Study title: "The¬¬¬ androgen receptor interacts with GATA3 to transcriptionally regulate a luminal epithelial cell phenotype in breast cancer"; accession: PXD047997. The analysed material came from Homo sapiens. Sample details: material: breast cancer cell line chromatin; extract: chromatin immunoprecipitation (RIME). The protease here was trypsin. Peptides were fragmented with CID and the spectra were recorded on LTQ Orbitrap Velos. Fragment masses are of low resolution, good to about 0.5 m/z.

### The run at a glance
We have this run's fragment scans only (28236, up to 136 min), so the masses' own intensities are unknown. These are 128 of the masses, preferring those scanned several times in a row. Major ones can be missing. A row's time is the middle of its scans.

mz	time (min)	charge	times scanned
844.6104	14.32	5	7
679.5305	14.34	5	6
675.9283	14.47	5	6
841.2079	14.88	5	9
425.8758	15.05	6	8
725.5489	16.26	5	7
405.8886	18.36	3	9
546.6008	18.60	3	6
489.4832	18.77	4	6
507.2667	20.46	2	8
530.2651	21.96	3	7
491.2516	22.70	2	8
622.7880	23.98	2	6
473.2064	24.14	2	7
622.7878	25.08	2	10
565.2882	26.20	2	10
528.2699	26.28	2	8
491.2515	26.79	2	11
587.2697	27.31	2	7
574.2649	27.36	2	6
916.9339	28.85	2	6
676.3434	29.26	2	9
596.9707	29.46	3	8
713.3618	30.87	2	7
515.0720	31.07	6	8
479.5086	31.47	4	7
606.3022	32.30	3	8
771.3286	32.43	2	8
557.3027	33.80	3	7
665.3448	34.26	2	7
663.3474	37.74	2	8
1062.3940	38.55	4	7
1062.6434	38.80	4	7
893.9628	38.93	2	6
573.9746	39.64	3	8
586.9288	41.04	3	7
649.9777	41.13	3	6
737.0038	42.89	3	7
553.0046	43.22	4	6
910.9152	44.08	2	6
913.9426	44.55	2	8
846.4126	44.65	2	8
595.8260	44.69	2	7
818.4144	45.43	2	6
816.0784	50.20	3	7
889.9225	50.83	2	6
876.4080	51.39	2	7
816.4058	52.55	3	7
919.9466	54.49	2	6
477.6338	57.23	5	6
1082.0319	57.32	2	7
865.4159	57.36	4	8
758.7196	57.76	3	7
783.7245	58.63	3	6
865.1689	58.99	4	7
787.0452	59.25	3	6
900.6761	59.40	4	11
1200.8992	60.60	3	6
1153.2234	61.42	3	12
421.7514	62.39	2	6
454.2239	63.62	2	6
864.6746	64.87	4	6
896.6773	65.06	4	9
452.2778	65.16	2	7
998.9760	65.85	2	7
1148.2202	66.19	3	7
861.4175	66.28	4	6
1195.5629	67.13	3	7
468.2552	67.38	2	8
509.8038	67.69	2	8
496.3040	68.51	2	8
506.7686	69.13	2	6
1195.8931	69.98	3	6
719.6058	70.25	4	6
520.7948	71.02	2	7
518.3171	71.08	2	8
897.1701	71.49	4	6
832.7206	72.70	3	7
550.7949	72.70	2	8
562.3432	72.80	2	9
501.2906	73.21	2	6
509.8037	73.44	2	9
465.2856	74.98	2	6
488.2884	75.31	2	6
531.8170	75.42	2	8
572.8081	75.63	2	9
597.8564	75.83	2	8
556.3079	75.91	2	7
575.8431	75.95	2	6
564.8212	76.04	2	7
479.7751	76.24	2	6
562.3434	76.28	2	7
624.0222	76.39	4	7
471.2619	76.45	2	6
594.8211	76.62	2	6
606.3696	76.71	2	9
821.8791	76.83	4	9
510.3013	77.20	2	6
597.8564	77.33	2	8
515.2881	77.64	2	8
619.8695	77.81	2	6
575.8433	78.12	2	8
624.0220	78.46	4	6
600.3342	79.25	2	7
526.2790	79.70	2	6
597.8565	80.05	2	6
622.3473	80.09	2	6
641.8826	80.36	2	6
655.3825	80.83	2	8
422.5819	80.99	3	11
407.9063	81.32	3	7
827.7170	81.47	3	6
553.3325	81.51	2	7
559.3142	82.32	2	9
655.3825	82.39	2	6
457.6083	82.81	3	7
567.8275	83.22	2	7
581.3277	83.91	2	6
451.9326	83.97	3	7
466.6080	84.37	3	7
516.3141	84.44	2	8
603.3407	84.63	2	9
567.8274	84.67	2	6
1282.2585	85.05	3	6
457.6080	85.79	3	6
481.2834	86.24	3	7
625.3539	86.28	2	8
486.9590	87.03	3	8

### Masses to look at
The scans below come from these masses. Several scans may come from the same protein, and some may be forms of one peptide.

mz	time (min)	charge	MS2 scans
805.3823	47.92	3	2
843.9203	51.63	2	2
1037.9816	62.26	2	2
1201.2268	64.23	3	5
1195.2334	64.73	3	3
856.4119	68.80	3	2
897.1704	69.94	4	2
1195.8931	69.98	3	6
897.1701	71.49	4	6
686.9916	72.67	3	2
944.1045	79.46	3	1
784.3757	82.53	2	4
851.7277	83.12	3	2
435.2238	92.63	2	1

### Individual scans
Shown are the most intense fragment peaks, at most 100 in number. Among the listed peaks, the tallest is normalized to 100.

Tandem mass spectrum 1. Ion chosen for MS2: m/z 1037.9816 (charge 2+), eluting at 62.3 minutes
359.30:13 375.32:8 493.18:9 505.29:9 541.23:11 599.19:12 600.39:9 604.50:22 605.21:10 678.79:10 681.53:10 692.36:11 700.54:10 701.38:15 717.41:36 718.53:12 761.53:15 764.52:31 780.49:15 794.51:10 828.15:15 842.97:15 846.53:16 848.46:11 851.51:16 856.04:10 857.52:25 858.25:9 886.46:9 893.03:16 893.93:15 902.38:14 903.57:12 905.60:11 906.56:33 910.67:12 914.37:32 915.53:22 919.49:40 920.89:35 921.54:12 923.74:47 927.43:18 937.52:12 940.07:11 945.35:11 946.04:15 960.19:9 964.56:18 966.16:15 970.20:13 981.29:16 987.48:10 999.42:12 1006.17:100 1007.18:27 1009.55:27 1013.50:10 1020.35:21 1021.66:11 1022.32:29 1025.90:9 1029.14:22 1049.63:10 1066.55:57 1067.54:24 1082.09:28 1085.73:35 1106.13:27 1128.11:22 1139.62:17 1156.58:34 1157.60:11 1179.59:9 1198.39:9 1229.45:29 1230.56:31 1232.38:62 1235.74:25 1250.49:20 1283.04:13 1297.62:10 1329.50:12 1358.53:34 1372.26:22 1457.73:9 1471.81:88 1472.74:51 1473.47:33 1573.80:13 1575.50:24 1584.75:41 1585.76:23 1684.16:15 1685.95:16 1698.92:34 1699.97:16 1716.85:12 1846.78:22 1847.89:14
What each peak is: y6 717.41 | y7 +E 846.53 | y8 +Y 1009.55 | y9 +F 1156.58 | y14 1685.95 | y16²⁺ +NK 964.56 | b4 505.29 | b6 +QQ 761.53 | b7 +S 848.46 | b8 +A 919.49 | b9 +F 1066.55 | b11 +YE 1358.53 | b12 +I 1471.81 | b13 +L 1584.75 | b14 +N 1698.92 | b15²⁺ +M[Oxidation] 923.74 | y11-NH3 1297.62 | b8-NH3 902.38 | precursor-H2O²⁺ 1029.14 | y6+i 718.53 | b9+i 1067.54 | y9+i 1157.60 | b12+i 1472.74 | b13+i 1585.76 | b14+i 1699.97
Peptide matches:
1. FNKDQQSAFYEILNM[Oxidation]PN (very likely, 90%)
2. FNKDQQSAFYEILNMP[Oxidation]N (long shot, 10%)
Too few site-determining ions to place the modification firmly.
Protein: Immunoglobulin G-binding protein A (spa, P38507, Staphylococcus aureus), a common contaminant

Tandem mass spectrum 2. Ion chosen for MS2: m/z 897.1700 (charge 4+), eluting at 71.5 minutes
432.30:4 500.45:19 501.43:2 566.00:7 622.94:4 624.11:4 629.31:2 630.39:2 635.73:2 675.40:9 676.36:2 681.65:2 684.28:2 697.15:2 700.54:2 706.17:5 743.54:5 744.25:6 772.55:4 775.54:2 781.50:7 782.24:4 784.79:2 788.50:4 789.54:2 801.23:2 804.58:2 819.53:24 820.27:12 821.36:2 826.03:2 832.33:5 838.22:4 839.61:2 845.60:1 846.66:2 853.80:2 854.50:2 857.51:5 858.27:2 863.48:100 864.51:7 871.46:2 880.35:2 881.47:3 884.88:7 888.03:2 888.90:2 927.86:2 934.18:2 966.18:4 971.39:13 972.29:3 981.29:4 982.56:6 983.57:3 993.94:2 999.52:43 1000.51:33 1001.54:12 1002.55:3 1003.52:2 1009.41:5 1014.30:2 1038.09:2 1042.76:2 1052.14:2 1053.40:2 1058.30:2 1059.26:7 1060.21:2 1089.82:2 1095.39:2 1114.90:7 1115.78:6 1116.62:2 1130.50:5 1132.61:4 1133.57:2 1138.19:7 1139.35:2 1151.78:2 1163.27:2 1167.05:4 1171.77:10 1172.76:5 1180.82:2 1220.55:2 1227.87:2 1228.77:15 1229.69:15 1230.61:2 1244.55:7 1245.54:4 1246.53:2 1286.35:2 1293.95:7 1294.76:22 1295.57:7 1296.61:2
What each peak is: y3 +EQR 432.30 | y5 +NE 675.40 | y6 +L 788.50 | y8 +PN 999.52 | y8²⁺ 500.45 | y9 +M 1130.50 | b20²⁺ 1171.77 | b21²⁺ +N 1228.77 | b21³⁺ 819.53 | b22³⁺ +M 863.48 | b25³⁺ +PNL 971.39 | y5+i 676.36 | y6+i 789.54 | y8+i 1000.51
Peptide matches:
1. ADAQQN[Deamidated]KFNKDQQ[Deamidated]SAFYEILNMPNLNEEQR (long shot, 15%)
2. ADAQQN[Deamidated]KFN[Deamidated]KDQQSAFYEILNMPNLNEEQR (long shot, 10%)
3. ADAQQN[Deamidated]KFNKDQ[Deamidated]QSAFYEILNMPNLNEEQR (long shot, 10%)
4. ADAQ[Deamidated]QNKFNKDQQ[Deamidated]SAFYEILNMPNLNEEQR (long shot, 5%)
5. another sequence or form (toss-up, 60%)
Too few site-determining ions to place the modification firmly.
Protein: Immunoglobulin G-binding protein A (spa, P38507, Staphylococcus aureus), a common contaminant, if the peptide is right

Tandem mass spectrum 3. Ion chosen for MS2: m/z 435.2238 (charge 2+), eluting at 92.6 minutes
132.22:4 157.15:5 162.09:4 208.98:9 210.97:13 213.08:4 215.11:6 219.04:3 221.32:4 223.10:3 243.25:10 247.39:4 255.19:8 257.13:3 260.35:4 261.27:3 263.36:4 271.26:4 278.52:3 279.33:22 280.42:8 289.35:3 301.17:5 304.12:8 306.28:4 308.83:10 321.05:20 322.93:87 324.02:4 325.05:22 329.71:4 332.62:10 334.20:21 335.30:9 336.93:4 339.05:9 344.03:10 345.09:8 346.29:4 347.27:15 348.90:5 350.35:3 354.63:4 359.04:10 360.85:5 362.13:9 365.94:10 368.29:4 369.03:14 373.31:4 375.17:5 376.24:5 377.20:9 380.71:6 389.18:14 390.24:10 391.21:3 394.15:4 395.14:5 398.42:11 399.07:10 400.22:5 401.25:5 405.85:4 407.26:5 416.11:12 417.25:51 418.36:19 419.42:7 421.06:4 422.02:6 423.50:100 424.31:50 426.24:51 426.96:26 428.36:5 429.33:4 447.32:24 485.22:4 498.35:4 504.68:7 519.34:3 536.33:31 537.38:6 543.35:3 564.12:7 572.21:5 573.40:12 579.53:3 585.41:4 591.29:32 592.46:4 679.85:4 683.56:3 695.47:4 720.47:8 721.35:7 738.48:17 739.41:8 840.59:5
What each peak is: y1 +L 132.22 | y2 +F 279.33 | y4 +GS 423.50 | y5 +L 536.33 | b3 +DAF 334.20 | b4 +L 447.32 | b6 +GS 591.29 | b7 +F 738.48 | b6-H2O 573.40 | b7-H2O 720.47 | a3 306.28 | precursor-H2O²⁺ 426.24 | y5+i 537.38 | b6+i 592.46 | b7+i 739.41
Peptide matches:
1. DAFLGSFL (near certain, 99%)
Protein: Albumin (ALB, P02769, Bos taurus), a common contaminant

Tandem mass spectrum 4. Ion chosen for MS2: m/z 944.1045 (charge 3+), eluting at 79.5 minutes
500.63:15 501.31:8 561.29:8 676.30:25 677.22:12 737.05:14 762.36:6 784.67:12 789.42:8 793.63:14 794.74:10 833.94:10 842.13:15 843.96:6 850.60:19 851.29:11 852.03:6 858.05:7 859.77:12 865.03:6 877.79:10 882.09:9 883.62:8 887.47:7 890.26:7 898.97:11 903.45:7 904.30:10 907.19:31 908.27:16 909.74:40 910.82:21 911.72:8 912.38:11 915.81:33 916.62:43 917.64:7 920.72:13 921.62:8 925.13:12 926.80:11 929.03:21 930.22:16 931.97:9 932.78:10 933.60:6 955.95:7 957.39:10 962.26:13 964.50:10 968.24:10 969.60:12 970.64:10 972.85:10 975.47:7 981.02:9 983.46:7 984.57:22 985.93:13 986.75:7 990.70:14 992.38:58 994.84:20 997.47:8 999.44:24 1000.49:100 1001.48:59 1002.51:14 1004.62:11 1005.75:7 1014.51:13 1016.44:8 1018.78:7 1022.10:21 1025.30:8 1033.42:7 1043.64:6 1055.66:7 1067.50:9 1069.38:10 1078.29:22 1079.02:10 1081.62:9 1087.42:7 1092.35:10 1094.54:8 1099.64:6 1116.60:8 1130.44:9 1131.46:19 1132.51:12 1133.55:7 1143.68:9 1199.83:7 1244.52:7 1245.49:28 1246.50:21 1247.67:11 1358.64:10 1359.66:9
What each peak is: y4 561.29 | y5 +N[Deamidated] 676.30 | y6 +L 789.42 | y8 +PN 1000.49 | y9 +M 1131.46 | y10 +N 1245.49 | y11 +L 1358.64 | b6 762.36 | b9 +SAF 1067.50 | b12²⁺ +YEI 737.05 | b13²⁺ +L 793.63 | b14²⁺ +N 850.60 | b15²⁺ +M 915.81 | b16²⁺ +P 964.50 | b18²⁺ +NL 1078.29 | b15-H2O²⁺ 907.19 | y5+i 677.22 | y8+i 1001.48 | y9+i 1132.51 | y10+i 1246.50
Peptide matches:
1. FN[Deamidated]KDQQSAFYEILNMPNLN[Deamidated]EEQR (toss-up, 45%)
2. FNKDQQ[Deamidated]SAFYEILNMPNLN[Deamidated]EEQR (long shot, 25%)
3. FNKDQ[Deamidated]QSAFYEILNMPNLN[Deamidated]EEQR (long shot, 15%)
4. another sequence or form (long shot, 15%)
Too few site-determining ions to place the modification firmly.
Protein: Immunoglobulin G-binding protein A (spa, P38507, Staphylococcus aureus), a common contaminant

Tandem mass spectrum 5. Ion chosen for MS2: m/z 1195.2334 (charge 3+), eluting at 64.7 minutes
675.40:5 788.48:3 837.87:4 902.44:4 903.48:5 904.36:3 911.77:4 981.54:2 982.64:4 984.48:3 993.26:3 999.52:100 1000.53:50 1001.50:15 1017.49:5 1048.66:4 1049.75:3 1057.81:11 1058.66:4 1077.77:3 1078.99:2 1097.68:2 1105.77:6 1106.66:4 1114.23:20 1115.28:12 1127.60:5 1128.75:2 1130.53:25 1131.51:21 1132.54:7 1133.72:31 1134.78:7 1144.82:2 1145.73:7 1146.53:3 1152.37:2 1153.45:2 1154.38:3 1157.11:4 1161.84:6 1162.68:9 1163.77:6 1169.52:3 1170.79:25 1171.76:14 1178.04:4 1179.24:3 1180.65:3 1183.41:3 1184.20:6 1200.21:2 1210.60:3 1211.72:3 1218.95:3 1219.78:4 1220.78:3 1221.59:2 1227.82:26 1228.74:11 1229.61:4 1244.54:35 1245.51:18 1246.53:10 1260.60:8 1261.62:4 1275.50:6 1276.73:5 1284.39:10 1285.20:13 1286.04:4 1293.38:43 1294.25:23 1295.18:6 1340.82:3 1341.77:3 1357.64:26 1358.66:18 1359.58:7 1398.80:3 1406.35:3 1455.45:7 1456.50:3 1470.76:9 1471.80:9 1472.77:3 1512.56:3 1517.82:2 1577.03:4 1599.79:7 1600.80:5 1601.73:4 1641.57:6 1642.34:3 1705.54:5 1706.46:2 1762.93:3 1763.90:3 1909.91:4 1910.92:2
What each peak is: y5 675.40 | y6 +L 788.48 | y7 +N 902.44 | y8 +P 999.52 | y9 +M 1130.53 | y10 +N 1244.54 | y11 +L 1357.64 | y12 +I 1470.76 | y14 +YE 1762.93 | y15 +F 1909.91 | y19²⁺ 1162.68 | b8 903.48 | b9 +N 1017.49 | b11 +KD 1260.60 | b15²⁺ 837.87 | b18²⁺ +FYE 1057.81 | b19²⁺ +I 1114.23 | b20²⁺ +L 1170.79 | b21²⁺ +N 1227.82 | b22²⁺ +M 1293.38 | b24²⁺ +PN 1398.80 | y21²⁺ or b22-H2O²⁺ 1284.39 | b8+i 904.36 | y8+i 1000.53 | y9+i 1131.51 | y10+i 1245.51 | b11+i 1261.62 | y11+i 1358.66 | y12+i 1471.80 | y14+i 1763.90 | y15+i 1910.92
Peptide matches:
1. ADAQQNKFNKDQQSAFYEILNMPNLNEEQR (near certain, 99%)
Protein: Immunoglobulin G-binding protein A (spa, P38507, Staphylococcus aureus), a common contaminant

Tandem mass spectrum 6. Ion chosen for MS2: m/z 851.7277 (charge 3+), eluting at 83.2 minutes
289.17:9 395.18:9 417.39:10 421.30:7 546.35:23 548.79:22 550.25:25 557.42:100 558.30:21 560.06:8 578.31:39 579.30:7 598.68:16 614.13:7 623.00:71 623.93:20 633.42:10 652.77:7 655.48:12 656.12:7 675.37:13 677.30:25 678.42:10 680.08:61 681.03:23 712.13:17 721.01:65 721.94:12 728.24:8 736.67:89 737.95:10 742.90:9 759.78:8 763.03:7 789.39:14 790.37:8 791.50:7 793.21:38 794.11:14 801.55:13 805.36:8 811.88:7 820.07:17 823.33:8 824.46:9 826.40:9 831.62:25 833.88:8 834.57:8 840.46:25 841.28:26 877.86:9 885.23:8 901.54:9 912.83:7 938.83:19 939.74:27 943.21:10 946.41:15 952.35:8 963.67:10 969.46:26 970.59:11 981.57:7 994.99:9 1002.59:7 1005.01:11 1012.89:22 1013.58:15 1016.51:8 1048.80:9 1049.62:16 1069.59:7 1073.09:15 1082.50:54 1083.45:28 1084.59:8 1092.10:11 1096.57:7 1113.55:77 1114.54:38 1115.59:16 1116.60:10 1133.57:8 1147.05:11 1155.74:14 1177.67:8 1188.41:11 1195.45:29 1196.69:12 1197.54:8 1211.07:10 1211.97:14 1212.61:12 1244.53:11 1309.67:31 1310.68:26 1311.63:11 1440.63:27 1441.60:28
What each peak is: y2 +RN 289.17 | y3 +Q 417.39 | y4 +E 546.35 | y5 +E 675.37 | y6 +N 789.39 | y6²⁺ 395.18 | y8 +NL 1016.51 | y9 +P 1113.55 | y9²⁺ 557.42 | y10 +M 1244.53 | y10²⁺ 623.00 | y11²⁺ +N 680.08 | y12²⁺ +L 736.67 | y13²⁺ +I 793.21 | y19²⁺ 1155.74 | b6 677.30 | b7 +Y 840.46 | b8 +E 969.46 | b9 +I 1082.50 | b11 +LN 1309.67 | b11²⁺ 655.48 | b12 +M 1440.63 | b12²⁺ 721.01 | b14²⁺ +PN 826.40 | y9-NH3 1096.57 | b7-NH3 823.33 | b8-NH3 952.35 | b10-H2O 1177.67 | b6+i 678.42 | y6+i 790.37 | b8+i 970.59 | b9+i 1083.45 | y9+i 1114.54 | b11+i 1310.68 | b12+i 1441.60
Peptide matches:
1. DQQSAFYEILNMPNLNEEQRN (near certain, 99%)
Protein: Immunoglobulin G-binding protein A (spa, P38507, Staphylococcus aureus), a common contaminant

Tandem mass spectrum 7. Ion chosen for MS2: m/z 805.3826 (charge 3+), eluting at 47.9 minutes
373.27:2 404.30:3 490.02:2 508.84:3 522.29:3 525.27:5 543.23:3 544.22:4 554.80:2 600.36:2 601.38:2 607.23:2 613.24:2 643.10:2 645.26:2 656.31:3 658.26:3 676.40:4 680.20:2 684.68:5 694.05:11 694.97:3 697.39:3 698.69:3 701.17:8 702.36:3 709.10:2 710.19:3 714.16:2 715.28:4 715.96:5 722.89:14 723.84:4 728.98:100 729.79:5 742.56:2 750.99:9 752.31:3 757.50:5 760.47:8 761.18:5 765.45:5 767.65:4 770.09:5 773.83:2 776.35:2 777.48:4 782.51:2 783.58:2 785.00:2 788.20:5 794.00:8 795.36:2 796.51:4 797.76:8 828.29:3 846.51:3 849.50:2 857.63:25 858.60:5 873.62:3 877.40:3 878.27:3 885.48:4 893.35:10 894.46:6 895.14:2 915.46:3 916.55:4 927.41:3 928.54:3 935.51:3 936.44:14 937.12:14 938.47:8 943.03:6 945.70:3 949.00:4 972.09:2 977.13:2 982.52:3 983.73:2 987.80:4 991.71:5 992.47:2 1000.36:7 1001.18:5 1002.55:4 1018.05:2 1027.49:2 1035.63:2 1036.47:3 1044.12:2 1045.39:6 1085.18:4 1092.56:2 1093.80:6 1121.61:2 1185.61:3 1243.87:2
What each peak is: y6 645.26 | y7 +N[Deamidated] 760.47 | y13²⁺ 694.05 | y14²⁺ +L 750.99 | y16²⁺ +NV 857.63 | y17²⁺ +A 893.35 | y18²⁺ +S 936.44 | y21³⁺ +PSQ 728.98 | b5 543.23 | b7 +SA 701.17 | y21-H2O³⁺ 722.89 | b7+i 702.36
Peptide matches:
1. DDPSQSANVLGEAQ[Deamidated]KLN[Deamidated]DSQAPK (very likely, 85%)
2. DDPSQSAN[Deamidated]VLGEAQKLN[Deamidated]DSQAPK (long shot, 10%)
Too few site-determining ions to place the modification firmly.
Protein: Immunoglobulin G-binding protein A (spa, P38507, Staphylococcus aureus), a common contaminant

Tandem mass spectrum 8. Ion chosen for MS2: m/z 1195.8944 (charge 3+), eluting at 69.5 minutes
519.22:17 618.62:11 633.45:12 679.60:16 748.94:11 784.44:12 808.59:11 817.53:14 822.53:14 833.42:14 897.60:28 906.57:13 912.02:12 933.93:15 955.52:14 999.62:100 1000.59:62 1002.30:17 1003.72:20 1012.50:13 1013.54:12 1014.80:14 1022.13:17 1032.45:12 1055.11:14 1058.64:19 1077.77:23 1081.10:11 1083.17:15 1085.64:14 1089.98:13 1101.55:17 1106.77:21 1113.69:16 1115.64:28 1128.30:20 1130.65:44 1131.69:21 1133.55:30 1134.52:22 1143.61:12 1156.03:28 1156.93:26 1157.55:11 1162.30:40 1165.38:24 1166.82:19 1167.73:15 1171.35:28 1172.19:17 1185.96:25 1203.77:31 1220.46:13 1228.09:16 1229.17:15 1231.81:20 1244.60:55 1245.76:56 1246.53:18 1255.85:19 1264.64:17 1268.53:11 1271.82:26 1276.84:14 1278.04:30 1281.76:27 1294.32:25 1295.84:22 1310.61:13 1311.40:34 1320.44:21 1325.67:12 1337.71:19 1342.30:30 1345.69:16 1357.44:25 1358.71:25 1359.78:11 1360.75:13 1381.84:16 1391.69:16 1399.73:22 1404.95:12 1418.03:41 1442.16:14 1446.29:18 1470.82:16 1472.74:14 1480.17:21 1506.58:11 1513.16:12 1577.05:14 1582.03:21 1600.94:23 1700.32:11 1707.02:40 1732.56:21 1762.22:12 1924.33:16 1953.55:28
What each peak is: y8 999.62 | y9 +M 1130.65 | y10 +N 1244.60 | y11²⁺ +L 679.60 | y12 +I 1470.82 | y15²⁺ +FYE 955.52 | y22²⁺ 1342.30 | y26²⁺ 1600.94 | y28²⁺ +AQ 1700.32 | b18²⁺ 1058.64 | b22²⁺ 1294.32 | b24²⁺ +PN 1399.73 | b26²⁺ +LN 1513.16 | y8+i 1000.59 | y9+i 1131.69
Peptide matches:
1. ADAQQNKFN[Deamidated]KDQQ[Deamidated]SAFYEILNMPNLNEEQR (long shot, 15%)
2. ADAQQNKFN[Deamidated]KDQ[Deamidated]QSAFYEILNMPNLNEEQR (long shot, 15%)
3. ADAQQN[Deamidated]KFN[Deamidated]KDQQSAFYEILNMPNLNEEQR (long shot, 10%)
4. ADAQQNKFNKDQ[Deamidated]Q[Deamidated]SAFYEILNMPNLNEEQR (long shot, 5%)
5. another sequence or form (toss-up, 55%)
Too few site-determining ions to place the modification firmly.
Protein: Immunoglobulin G-binding protein A (spa, P38507, Staphylococcus aureus), a common contaminant, if the peptide is right

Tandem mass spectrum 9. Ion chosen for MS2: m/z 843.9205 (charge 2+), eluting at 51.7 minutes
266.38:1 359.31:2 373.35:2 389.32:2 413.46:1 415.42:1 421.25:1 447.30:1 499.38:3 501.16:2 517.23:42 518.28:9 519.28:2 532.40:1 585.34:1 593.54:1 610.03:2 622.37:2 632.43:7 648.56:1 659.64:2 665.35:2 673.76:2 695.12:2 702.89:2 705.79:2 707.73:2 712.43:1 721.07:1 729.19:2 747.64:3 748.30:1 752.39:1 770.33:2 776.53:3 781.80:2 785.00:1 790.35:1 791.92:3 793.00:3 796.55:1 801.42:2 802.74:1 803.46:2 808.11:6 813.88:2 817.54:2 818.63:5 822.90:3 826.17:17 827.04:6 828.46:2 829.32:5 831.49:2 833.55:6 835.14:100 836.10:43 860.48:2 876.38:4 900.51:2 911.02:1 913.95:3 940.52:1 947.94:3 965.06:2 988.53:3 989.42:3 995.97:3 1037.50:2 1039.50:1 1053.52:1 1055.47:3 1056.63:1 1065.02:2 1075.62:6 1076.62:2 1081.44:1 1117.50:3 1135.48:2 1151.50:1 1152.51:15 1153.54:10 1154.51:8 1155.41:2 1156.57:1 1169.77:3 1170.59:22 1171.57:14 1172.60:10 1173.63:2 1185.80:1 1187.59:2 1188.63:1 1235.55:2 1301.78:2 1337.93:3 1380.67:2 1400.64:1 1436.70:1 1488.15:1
What each peak is: no assignments
Peptide matches: none found

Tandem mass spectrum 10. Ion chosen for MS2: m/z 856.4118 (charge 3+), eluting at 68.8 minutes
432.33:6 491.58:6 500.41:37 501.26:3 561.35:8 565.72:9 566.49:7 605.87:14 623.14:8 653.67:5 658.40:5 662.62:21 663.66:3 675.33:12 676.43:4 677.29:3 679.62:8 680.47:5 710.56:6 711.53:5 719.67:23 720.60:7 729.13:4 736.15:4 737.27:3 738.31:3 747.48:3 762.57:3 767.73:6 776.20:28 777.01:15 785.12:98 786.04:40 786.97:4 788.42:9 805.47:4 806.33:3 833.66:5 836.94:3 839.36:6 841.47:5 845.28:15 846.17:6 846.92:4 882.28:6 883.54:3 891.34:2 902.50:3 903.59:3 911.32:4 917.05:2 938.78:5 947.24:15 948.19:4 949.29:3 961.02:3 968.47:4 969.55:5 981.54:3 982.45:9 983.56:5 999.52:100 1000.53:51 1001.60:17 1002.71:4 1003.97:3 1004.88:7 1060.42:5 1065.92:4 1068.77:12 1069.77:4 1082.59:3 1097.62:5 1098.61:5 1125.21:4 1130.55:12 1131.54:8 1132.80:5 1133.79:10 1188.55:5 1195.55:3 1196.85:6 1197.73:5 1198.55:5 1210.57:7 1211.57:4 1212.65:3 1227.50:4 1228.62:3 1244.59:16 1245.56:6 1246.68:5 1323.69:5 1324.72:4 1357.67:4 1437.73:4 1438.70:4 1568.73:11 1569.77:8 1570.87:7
Relative to scan 5, this peptide measures about 1016.46 Da lighter. The peaks in common include that scan's y5, y6, y7, y8, y9, y10 and y11. Shifted by that mass, divided by the ion's charge: scan 5's b19²⁺ to 605.87 (b10²⁺ here), b20²⁺ to 662.62 (b11²⁺ here), b21²⁺ to 719.67 (b12²⁺ here), b22²⁺ to 785.12 (b13²⁺ here).
What each peak is: y3 +EQR 432.33 | y4 +E 561.35 | y5 +N 675.33 | y6 +L 788.42 | y7 +N 902.50 | y8 +P 999.52 | y9 +M 1130.55 | y9²⁺ 565.72 | y10 +N 1244.59 | y11 +L 1357.67 | b7 805.47 | b8 +Y 968.47 | b9 +E 1097.62 | b10 +I 1210.57 | b10²⁺ 605.87 | b11 +L 1323.69 | b11²⁺ 662.62 | b12 +N 1437.73 | b12²⁺ 719.67 | b13 +M 1568.73 | b13²⁺ 785.12 | b16²⁺ +PNL 947.24 | b17²⁺ +N 1003.97 | b18²⁺ +E 1068.77 | y8-H2O 981.54 | b4 or y8²⁺ 500.41 | b13-H2O²⁺ or b13-NH3²⁺ 776.20 | y8-NH3 or y16-NH3²⁺ 982.45 | y5+i 676.43 | y8+i 1000.53 | y9+i 1131.54 | b10+i 1211.57 | y10+i 1245.56 | b11+i 1324.72 | b12+i 1438.70 | b13+i 1569.77
Peptide matches:
1. KDQQSAFYEILNMPNLNEEQR (near certain, 99%)
Protein: Immunoglobulin G-binding protein A (spa, P38507, Staphylococcus aureus), a common contaminant

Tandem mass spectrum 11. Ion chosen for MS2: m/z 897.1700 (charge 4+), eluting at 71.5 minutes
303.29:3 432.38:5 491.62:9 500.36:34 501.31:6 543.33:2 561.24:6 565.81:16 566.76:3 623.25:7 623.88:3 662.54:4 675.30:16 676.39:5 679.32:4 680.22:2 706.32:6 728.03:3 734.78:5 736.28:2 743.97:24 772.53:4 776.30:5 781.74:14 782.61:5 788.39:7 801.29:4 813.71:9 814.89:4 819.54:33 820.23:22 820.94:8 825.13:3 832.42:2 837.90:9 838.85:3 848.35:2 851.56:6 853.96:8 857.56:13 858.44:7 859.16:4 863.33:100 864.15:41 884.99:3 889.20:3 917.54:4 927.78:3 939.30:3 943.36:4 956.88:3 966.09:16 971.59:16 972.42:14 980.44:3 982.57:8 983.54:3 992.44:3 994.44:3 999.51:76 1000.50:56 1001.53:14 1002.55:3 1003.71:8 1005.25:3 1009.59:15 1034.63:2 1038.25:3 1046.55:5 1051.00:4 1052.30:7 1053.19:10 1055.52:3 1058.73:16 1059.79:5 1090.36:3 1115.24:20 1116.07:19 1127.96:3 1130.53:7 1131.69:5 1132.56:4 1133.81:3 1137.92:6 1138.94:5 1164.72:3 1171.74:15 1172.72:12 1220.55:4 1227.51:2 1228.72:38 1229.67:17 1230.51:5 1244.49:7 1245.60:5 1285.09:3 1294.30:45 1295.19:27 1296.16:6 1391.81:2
What each peak is: y2 +QR 303.29 | y4 +EE 561.24 | y5 +N 675.30 | y6 +L 788.39 | y8 +PN 999.51 | y8²⁺ 500.36 | y9²⁺ +M 565.81 | y17²⁺ 1034.63 | b18²⁺ 1058.73 | b19²⁺ +I 1115.24 | b19³⁺ 743.97 | b20²⁺ +L 1171.74 | b20³⁺ 781.74 | b21²⁺ +N 1228.72 | b21³⁺ 819.54 | b22²⁺ +M 1294.30 | b22³⁺ 863.33 | y5+i 676.39 | y8+i 1000.50
Peptide matches:
1. ADAQQN[Deamidated]KFN[Deamidated]KDQQSAFYEILNMPNLNEEQR (long shot, 10%)
2. ADAQQN[Deamidated]KFNKDQ[Deamidated]QSAFYEILNMPNLNEEQR (long shot, 10%)
3. ADAQQN[Deamidated]KFNKDQQ[Deamidated]SAFYEILNMPNLNEEQR (long shot, 10%)
4. ADAQQNKFN[Deamidated]KDQ[Deamidated]QSAFYEILNMPNLNEEQR (long shot, 10%)
5. another sequence or form (toss-up, 60%)
Too few site-determining ions to place the modification firmly.
Protein: Immunoglobulin G-binding protein A (spa, P38507, Staphylococcus aureus), a common contaminant, if the peptide is right

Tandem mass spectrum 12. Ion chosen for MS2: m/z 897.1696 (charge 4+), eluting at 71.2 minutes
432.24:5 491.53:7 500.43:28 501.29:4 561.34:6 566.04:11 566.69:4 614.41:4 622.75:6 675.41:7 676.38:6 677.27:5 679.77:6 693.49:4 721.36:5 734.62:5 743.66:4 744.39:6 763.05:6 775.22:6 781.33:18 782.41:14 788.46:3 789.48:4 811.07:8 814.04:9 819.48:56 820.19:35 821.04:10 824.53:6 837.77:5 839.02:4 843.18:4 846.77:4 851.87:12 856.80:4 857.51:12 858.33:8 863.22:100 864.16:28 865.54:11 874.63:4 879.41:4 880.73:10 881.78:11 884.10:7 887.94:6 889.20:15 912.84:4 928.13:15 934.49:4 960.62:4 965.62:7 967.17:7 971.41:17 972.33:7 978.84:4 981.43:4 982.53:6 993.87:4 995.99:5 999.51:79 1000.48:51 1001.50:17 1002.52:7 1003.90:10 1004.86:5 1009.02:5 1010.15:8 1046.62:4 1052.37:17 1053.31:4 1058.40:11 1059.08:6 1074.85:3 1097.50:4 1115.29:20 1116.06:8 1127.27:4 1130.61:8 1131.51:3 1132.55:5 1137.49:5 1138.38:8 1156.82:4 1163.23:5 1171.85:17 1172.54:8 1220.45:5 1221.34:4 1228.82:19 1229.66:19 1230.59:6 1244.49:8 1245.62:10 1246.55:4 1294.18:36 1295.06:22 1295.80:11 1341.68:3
What each peak is: y3 +EQR 432.24 | y4 +E 561.34 | y5 +N 675.41 | y6 +L 788.46 | y8 +PN 999.51 | y8²⁺ 500.43 | y9 +M 1130.61 | y9²⁺ 566.04 | y22²⁺ 1341.68 | b18²⁺ 1058.40 | b19²⁺ +I 1115.29 | b20²⁺ +L 1171.85 | b21²⁺ +N 1228.82 | b21³⁺ 819.48 | b22²⁺ +M 1294.18 | b22³⁺ 863.22 | b25³⁺ +PNL 971.41 | b27³⁺ +NE 1052.37 | b11-NH3 1245.62 | y8+i 1000.48 | y9+i 1131.51 | b11-NH3+i 1246.55
Peptide matches:
1. ADAQQN[Deamidated]KFN[Deamidated]KDQQSAFYEILNMPNLNEEQR (long shot, 15%)
2. ADAQQN[Deamidated]KFNKDQQ[Deamidated]SAFYEILNMPNLNEEQR (long shot, 15%)
3. ADAQQN[Deamidated]KFNKDQ[Deamidated]QSAFYEILNMPNLNEEQR (long shot, 10%)
4. ADAQ[Deamidated]QNKFN[Deamidated]KDQQSAFYEILNMPNLNEEQR (long shot, 5%)
5. another sequence or form (toss-up, 55%)
Too few site-determining ions to place the modification firmly.
Protein: Immunoglobulin G-binding protein A (spa, P38507, Staphylococcus aureus), a common contaminant, if the peptide is right

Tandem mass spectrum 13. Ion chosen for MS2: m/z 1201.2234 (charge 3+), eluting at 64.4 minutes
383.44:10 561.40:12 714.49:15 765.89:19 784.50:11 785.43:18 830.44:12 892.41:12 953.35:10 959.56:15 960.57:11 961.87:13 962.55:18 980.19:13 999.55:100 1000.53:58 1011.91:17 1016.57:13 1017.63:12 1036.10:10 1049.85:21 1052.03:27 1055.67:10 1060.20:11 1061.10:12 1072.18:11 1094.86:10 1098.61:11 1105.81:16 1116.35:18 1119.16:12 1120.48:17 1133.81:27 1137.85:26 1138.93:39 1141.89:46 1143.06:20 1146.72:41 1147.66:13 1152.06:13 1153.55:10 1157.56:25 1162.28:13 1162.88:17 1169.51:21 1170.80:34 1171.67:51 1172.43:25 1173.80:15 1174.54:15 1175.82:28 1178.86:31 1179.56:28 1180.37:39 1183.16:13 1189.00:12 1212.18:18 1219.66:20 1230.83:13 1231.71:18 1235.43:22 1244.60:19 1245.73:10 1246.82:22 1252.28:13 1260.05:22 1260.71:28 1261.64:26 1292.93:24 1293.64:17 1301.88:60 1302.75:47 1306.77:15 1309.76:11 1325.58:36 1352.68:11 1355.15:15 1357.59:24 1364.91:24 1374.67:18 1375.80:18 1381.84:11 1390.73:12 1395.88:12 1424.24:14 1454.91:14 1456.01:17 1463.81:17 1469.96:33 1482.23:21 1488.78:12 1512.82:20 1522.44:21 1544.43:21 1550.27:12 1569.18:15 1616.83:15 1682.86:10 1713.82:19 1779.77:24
What each peak is: y4 561.40 | y11 1374.67 | y13 +EI 1616.83 | y14 +Y 1779.77 | y16²⁺ +AF 999.55 | b11 1260.71 | b22²⁺ 1301.88 | b25²⁺ +PNL 1463.81 | y10-NH3 1244.60 | b25-H2O²⁺ 1454.91 | y10-NH3+i 1245.73 | y11+i 1375.80
Peptide matches:
1. ADAQQNKFNKDQQ[Deamidated]SAFYEILNM[Oxidation]PNLN[Deamidated]EEQR (long shot, 25%)
2. ADAQQNKFNKDQ[Deamidated]QSAFYEILNM[Oxidation]PNLN[Deamidated]EEQR (long shot, 15%)
3. ADAQQNKFNKDQQ[Deamidated]SAFYEILN[Deamidated]M[Oxidation]PNLNEEQR (long shot, 5%)
4. ADAQQNKFNKDQQ[Deamidated]SAFYEILNM[Oxidation]PN[Deamidated]LNEEQR (long shot, 5%)
5. another sequence or form (toss-up, 50%)
Too few site-determining ions to place the modification firmly.
Protein: Immunoglobulin G-binding protein A (spa, P38507, Staphylococcus aureus), a common contaminant, if the peptide is right

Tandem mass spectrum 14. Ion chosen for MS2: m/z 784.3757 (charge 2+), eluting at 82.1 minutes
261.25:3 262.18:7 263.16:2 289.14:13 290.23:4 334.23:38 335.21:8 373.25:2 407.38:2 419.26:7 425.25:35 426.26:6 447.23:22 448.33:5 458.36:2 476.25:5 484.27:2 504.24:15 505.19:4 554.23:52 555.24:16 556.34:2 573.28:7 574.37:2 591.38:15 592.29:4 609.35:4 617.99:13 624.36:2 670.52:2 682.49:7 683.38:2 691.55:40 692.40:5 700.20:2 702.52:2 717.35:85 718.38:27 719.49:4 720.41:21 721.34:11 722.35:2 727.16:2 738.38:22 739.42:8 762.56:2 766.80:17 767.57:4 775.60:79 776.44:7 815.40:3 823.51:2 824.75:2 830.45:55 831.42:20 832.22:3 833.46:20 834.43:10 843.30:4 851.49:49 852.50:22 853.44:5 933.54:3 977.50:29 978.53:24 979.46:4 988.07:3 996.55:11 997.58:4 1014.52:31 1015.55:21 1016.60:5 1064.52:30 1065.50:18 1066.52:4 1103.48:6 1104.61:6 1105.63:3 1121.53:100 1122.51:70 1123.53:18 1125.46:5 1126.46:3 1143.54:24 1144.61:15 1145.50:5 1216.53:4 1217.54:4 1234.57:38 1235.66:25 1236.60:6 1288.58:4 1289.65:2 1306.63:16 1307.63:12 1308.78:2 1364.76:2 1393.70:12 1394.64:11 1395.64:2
Compared with scan 3, the neutral mass is about 698.30 Da heavier. Shared peaks include scan 3's b3, b4, b6 and b7. Shifted by that mass: that scan's y1 to 830.45 (y6 here), y2 to 977.50 (y7 here), y4 to 1121.53 (y9 here), y5 to 1234.57 (y10 here).
What each peak is: y2 +SR 262.18 | y3 +Y 425.25 | y4 +E 554.23 | y5 +Y 717.35 | y6 +L 830.45 | y7 +F 977.50 | y8 +S 1064.52 | y9 +G 1121.53 | y10 +L 1234.57 | y10²⁺ 617.99 | y11²⁺ +F 691.55 | b3 +DAF 334.23 | b4 +L 447.23 | b5 +G 504.24 | b6 +S 591.38 | b7 +F 738.38 | b8 +L 851.49 | b9 +Y 1014.52 | b10 +E 1143.54 | b11 +Y 1306.63 | b12 +S 1393.70 | y9-H2O 1103.48 | y9-NH3 1104.61 | y10-H2O 1216.53 | y10-NH3 1217.54 | y11-NH3 1364.76 | b6-H2O 573.28 | b7-H2O 720.41 | b8-H2O 833.46 | b9-H2O 996.55 | b10-H2O 1125.46 | b11-H2O 1288.58 | a4 419.26 | a5 476.25 | precursor-H2O²⁺ 775.60 | y3+i 426.26 | b4+i 448.33 | b5+i 505.19 | y4+i 555.24 | b6-H2O+i 574.37 | b6+i 592.29 | y5+i 718.38 | b7-H2O+i 721.34 | b7+i 739.42 | y6+i 831.42 | b8-H2O+i 834.43 | b8+i 852.50 | b9-H2O+i 997.58 | b9+i 1015.55 | y8+i 1065.50 | y9-NH3+i 1105.63 | y9+i 1122.51 | b10-H2O+i 1126.46 | b10+i 1144.61 | y10+i 1235.66 | b11-H2O+i 1289.65 | b11+i 1307.63 | b12+i 1394.64
Peptide matches:
1. DAFLGSFLYEYSR (near certain, 99%)
Protein: Albumin (ALB, P02769, Bos taurus), a common contaminant

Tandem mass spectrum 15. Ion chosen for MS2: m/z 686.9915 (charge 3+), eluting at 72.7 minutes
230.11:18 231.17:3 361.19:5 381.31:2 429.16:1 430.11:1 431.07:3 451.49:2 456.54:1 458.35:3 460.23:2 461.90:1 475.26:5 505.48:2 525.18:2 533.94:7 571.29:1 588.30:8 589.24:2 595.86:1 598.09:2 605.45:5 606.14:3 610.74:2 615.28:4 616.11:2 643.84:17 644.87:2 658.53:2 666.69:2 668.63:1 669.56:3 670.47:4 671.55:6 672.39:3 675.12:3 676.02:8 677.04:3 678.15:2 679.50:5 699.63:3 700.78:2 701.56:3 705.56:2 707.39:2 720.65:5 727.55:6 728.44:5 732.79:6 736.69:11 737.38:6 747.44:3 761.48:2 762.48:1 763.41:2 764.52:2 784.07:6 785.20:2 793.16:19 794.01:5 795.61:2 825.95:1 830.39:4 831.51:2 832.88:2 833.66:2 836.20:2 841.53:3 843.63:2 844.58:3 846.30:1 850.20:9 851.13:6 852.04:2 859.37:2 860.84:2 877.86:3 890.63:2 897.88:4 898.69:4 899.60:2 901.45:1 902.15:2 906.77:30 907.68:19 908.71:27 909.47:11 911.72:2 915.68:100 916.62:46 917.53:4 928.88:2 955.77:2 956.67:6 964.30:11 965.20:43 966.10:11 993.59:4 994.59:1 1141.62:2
Compared with scan 1, this peptide measures about 16.00 Da lighter. Moved by the same mass, divided by the ion's charge: scan 1's b15²⁺ to 915.68, y8 to 993.59, y16²⁺ to 956.67.
What each peak is: y2 +PN 230.11 | y3 +M 361.19 | y4 +N 475.26 | y5 +L 588.30 | y8 +YEI 993.59 | y16²⁺ 956.67 | b9²⁺ 533.94 | b12²⁺ +YEI 736.69 | b13²⁺ +L 793.16 | b14²⁺ +N 850.20 | b15²⁺ +M 915.68 | b16²⁺ +P 964.30 | y5+i 589.24 | y8+i 994.59
Peptide matches:
1. FNKDQQSAFYEILNMPN (near certain, 99%)
Protein: Immunoglobulin G-binding protein A (spa, P38507, Staphylococcus aureus), a common contaminant

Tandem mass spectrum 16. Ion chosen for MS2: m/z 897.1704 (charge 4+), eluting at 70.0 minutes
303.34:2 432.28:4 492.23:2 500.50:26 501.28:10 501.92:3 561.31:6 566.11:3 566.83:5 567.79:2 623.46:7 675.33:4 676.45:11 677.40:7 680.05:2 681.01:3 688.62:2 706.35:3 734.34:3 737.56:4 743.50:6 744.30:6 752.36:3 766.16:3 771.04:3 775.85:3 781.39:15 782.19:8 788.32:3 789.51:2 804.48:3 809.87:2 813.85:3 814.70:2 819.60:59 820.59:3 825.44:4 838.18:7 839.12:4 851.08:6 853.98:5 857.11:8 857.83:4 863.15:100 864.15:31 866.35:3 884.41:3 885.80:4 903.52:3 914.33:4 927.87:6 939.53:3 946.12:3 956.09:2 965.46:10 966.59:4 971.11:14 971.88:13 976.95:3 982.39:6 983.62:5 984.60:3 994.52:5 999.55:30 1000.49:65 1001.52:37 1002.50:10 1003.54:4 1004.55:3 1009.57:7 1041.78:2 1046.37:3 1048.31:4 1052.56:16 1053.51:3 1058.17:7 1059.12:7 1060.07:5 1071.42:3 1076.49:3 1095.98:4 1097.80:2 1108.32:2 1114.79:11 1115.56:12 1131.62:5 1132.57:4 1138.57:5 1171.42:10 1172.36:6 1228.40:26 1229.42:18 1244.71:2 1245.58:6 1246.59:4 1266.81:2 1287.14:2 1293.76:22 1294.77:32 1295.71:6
What each peak is: y3 +EQR 432.28 | y4 +E 561.31 | y5 +N 675.33 | y6 +L 788.32 | y8 +PN[Deamidated] 1000.49 | y9 +M 1131.62 | y10 +N 1245.58 | b19²⁺ 1114.79 | b20²⁺ +L 1171.42 | b20³⁺ 781.39 | b22²⁺ +NM 1293.76 | b22³⁺ 863.15 | b25³⁺ +PN[Deamidated]L 971.11 | b27³⁺ +NE 1052.56 | b25-H2O³⁺ or b25-NH3³⁺ 965.46 | b21²⁺ or y10-NH3 1228.40 | y8+i 1001.52 | y9+i 1132.57 | y10+i 1246.59
Peptide matches:
1. ADAQQN[Deamidated]KFNKDQQSAFYEILNMPN[Deamidated]LNEEQR (long shot, 15%)
2. ADAQQNKFN[Deamidated]KDQQSAFYEILNMPN[Deamidated]LNEEQR (long shot, 15%)
3. ADAQQNKFNKDQ[Deamidated]QSAFYEILNMPN[Deamidated]LNEEQR (long shot, 5%)
4. ADAQ[Deamidated]QNKFNKDQQSAFYEILNMPN[Deamidated]LNEEQR (long shot, 5%)
5. another sequence or form (toss-up, 60%)
Too few site-determining ions to place the modification firmly.
Protein: Immunoglobulin G-binding protein A (spa, P38507, Staphylococcus aureus), a common contaminant, if the peptide is right

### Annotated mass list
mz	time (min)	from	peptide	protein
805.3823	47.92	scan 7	DDPSQSANVLGEAQ[Deamidated]KLN[Deamidated]DSQAPK (site uncertain)	spa of Staphylococcus aureus, a contaminant
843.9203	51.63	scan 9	not assigned	-
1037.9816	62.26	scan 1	FNKDQQSAFYEILNM[Oxidation]PN (site uncertain)	spa of Staphylococcus aureus, a contaminant
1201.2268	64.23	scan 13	ADAQQNKFNKDQQ[Deamidated]SAFYEILNM[Oxidation]PNLN[Deamidated]EEQR (only a guess)	spa of Staphylococcus aureus, a contaminant, if the peptide is right
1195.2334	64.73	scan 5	ADAQQNKFNKDQQSAFYEILNMPNLNEEQR	spa of Staphylococcus aureus, a contaminant
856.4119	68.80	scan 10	KDQQSAFYEILNMPNLNEEQR	spa of Staphylococcus aureus, a contaminant
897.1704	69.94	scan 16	ADAQQN[Deamidated]KFNKDQQSAFYEILNMPN[Deamidated]LNEEQR (only a guess)	spa of Staphylococcus aureus, a contaminant, if the peptide is right
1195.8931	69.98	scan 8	ADAQQNKFN[Deamidated]KDQQ[Deamidated]SAFYEILNMPNLNEEQR (only a guess)	spa of Staphylococcus aureus, a contaminant, if the peptide is right
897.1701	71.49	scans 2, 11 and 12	ADAQQN[Deamidated]KFN[Deamidated]KDQQSAFYEILNMPNLNEEQR (only a guess)	spa of Staphylococcus aureus, a contaminant, if the peptide is right
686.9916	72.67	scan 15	FNKDQQSAFYEILNMPN	spa of Staphylococcus aureus, a contaminant
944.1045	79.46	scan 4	FN[Deamidated]KDQQSAFYEILNMPNLN[Deamidated]EEQR (site uncertain)	spa of Staphylococcus aureus, a contaminant
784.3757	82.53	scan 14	DAFLGSFLYEYSR	ALB of Bos taurus, a contaminant
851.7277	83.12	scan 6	DQQSAFYEILNMPNLNEEQRN	spa of Staphylococcus aureus, a contaminant
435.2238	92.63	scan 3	DAFLGSFL	ALB of Bos taurus, a contaminant

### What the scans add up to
- Scans 1, 4, 5, 6, 7, 10 and 15: 6 peptides of Immunoglobulin G-binding protein A (spa, P38507, Staphylococcus aureus), a common contaminant. These scans cover residues 70-123 of its 508 residues. Scans 2, 8, 11, 12, 13 and 16 may belong here too.
- Scans 3 and 14: 2 peptides of Albumin (ALB, P02769, Bos taurus), a common contaminant. These scans cover residues 347-359 of its 607 residues.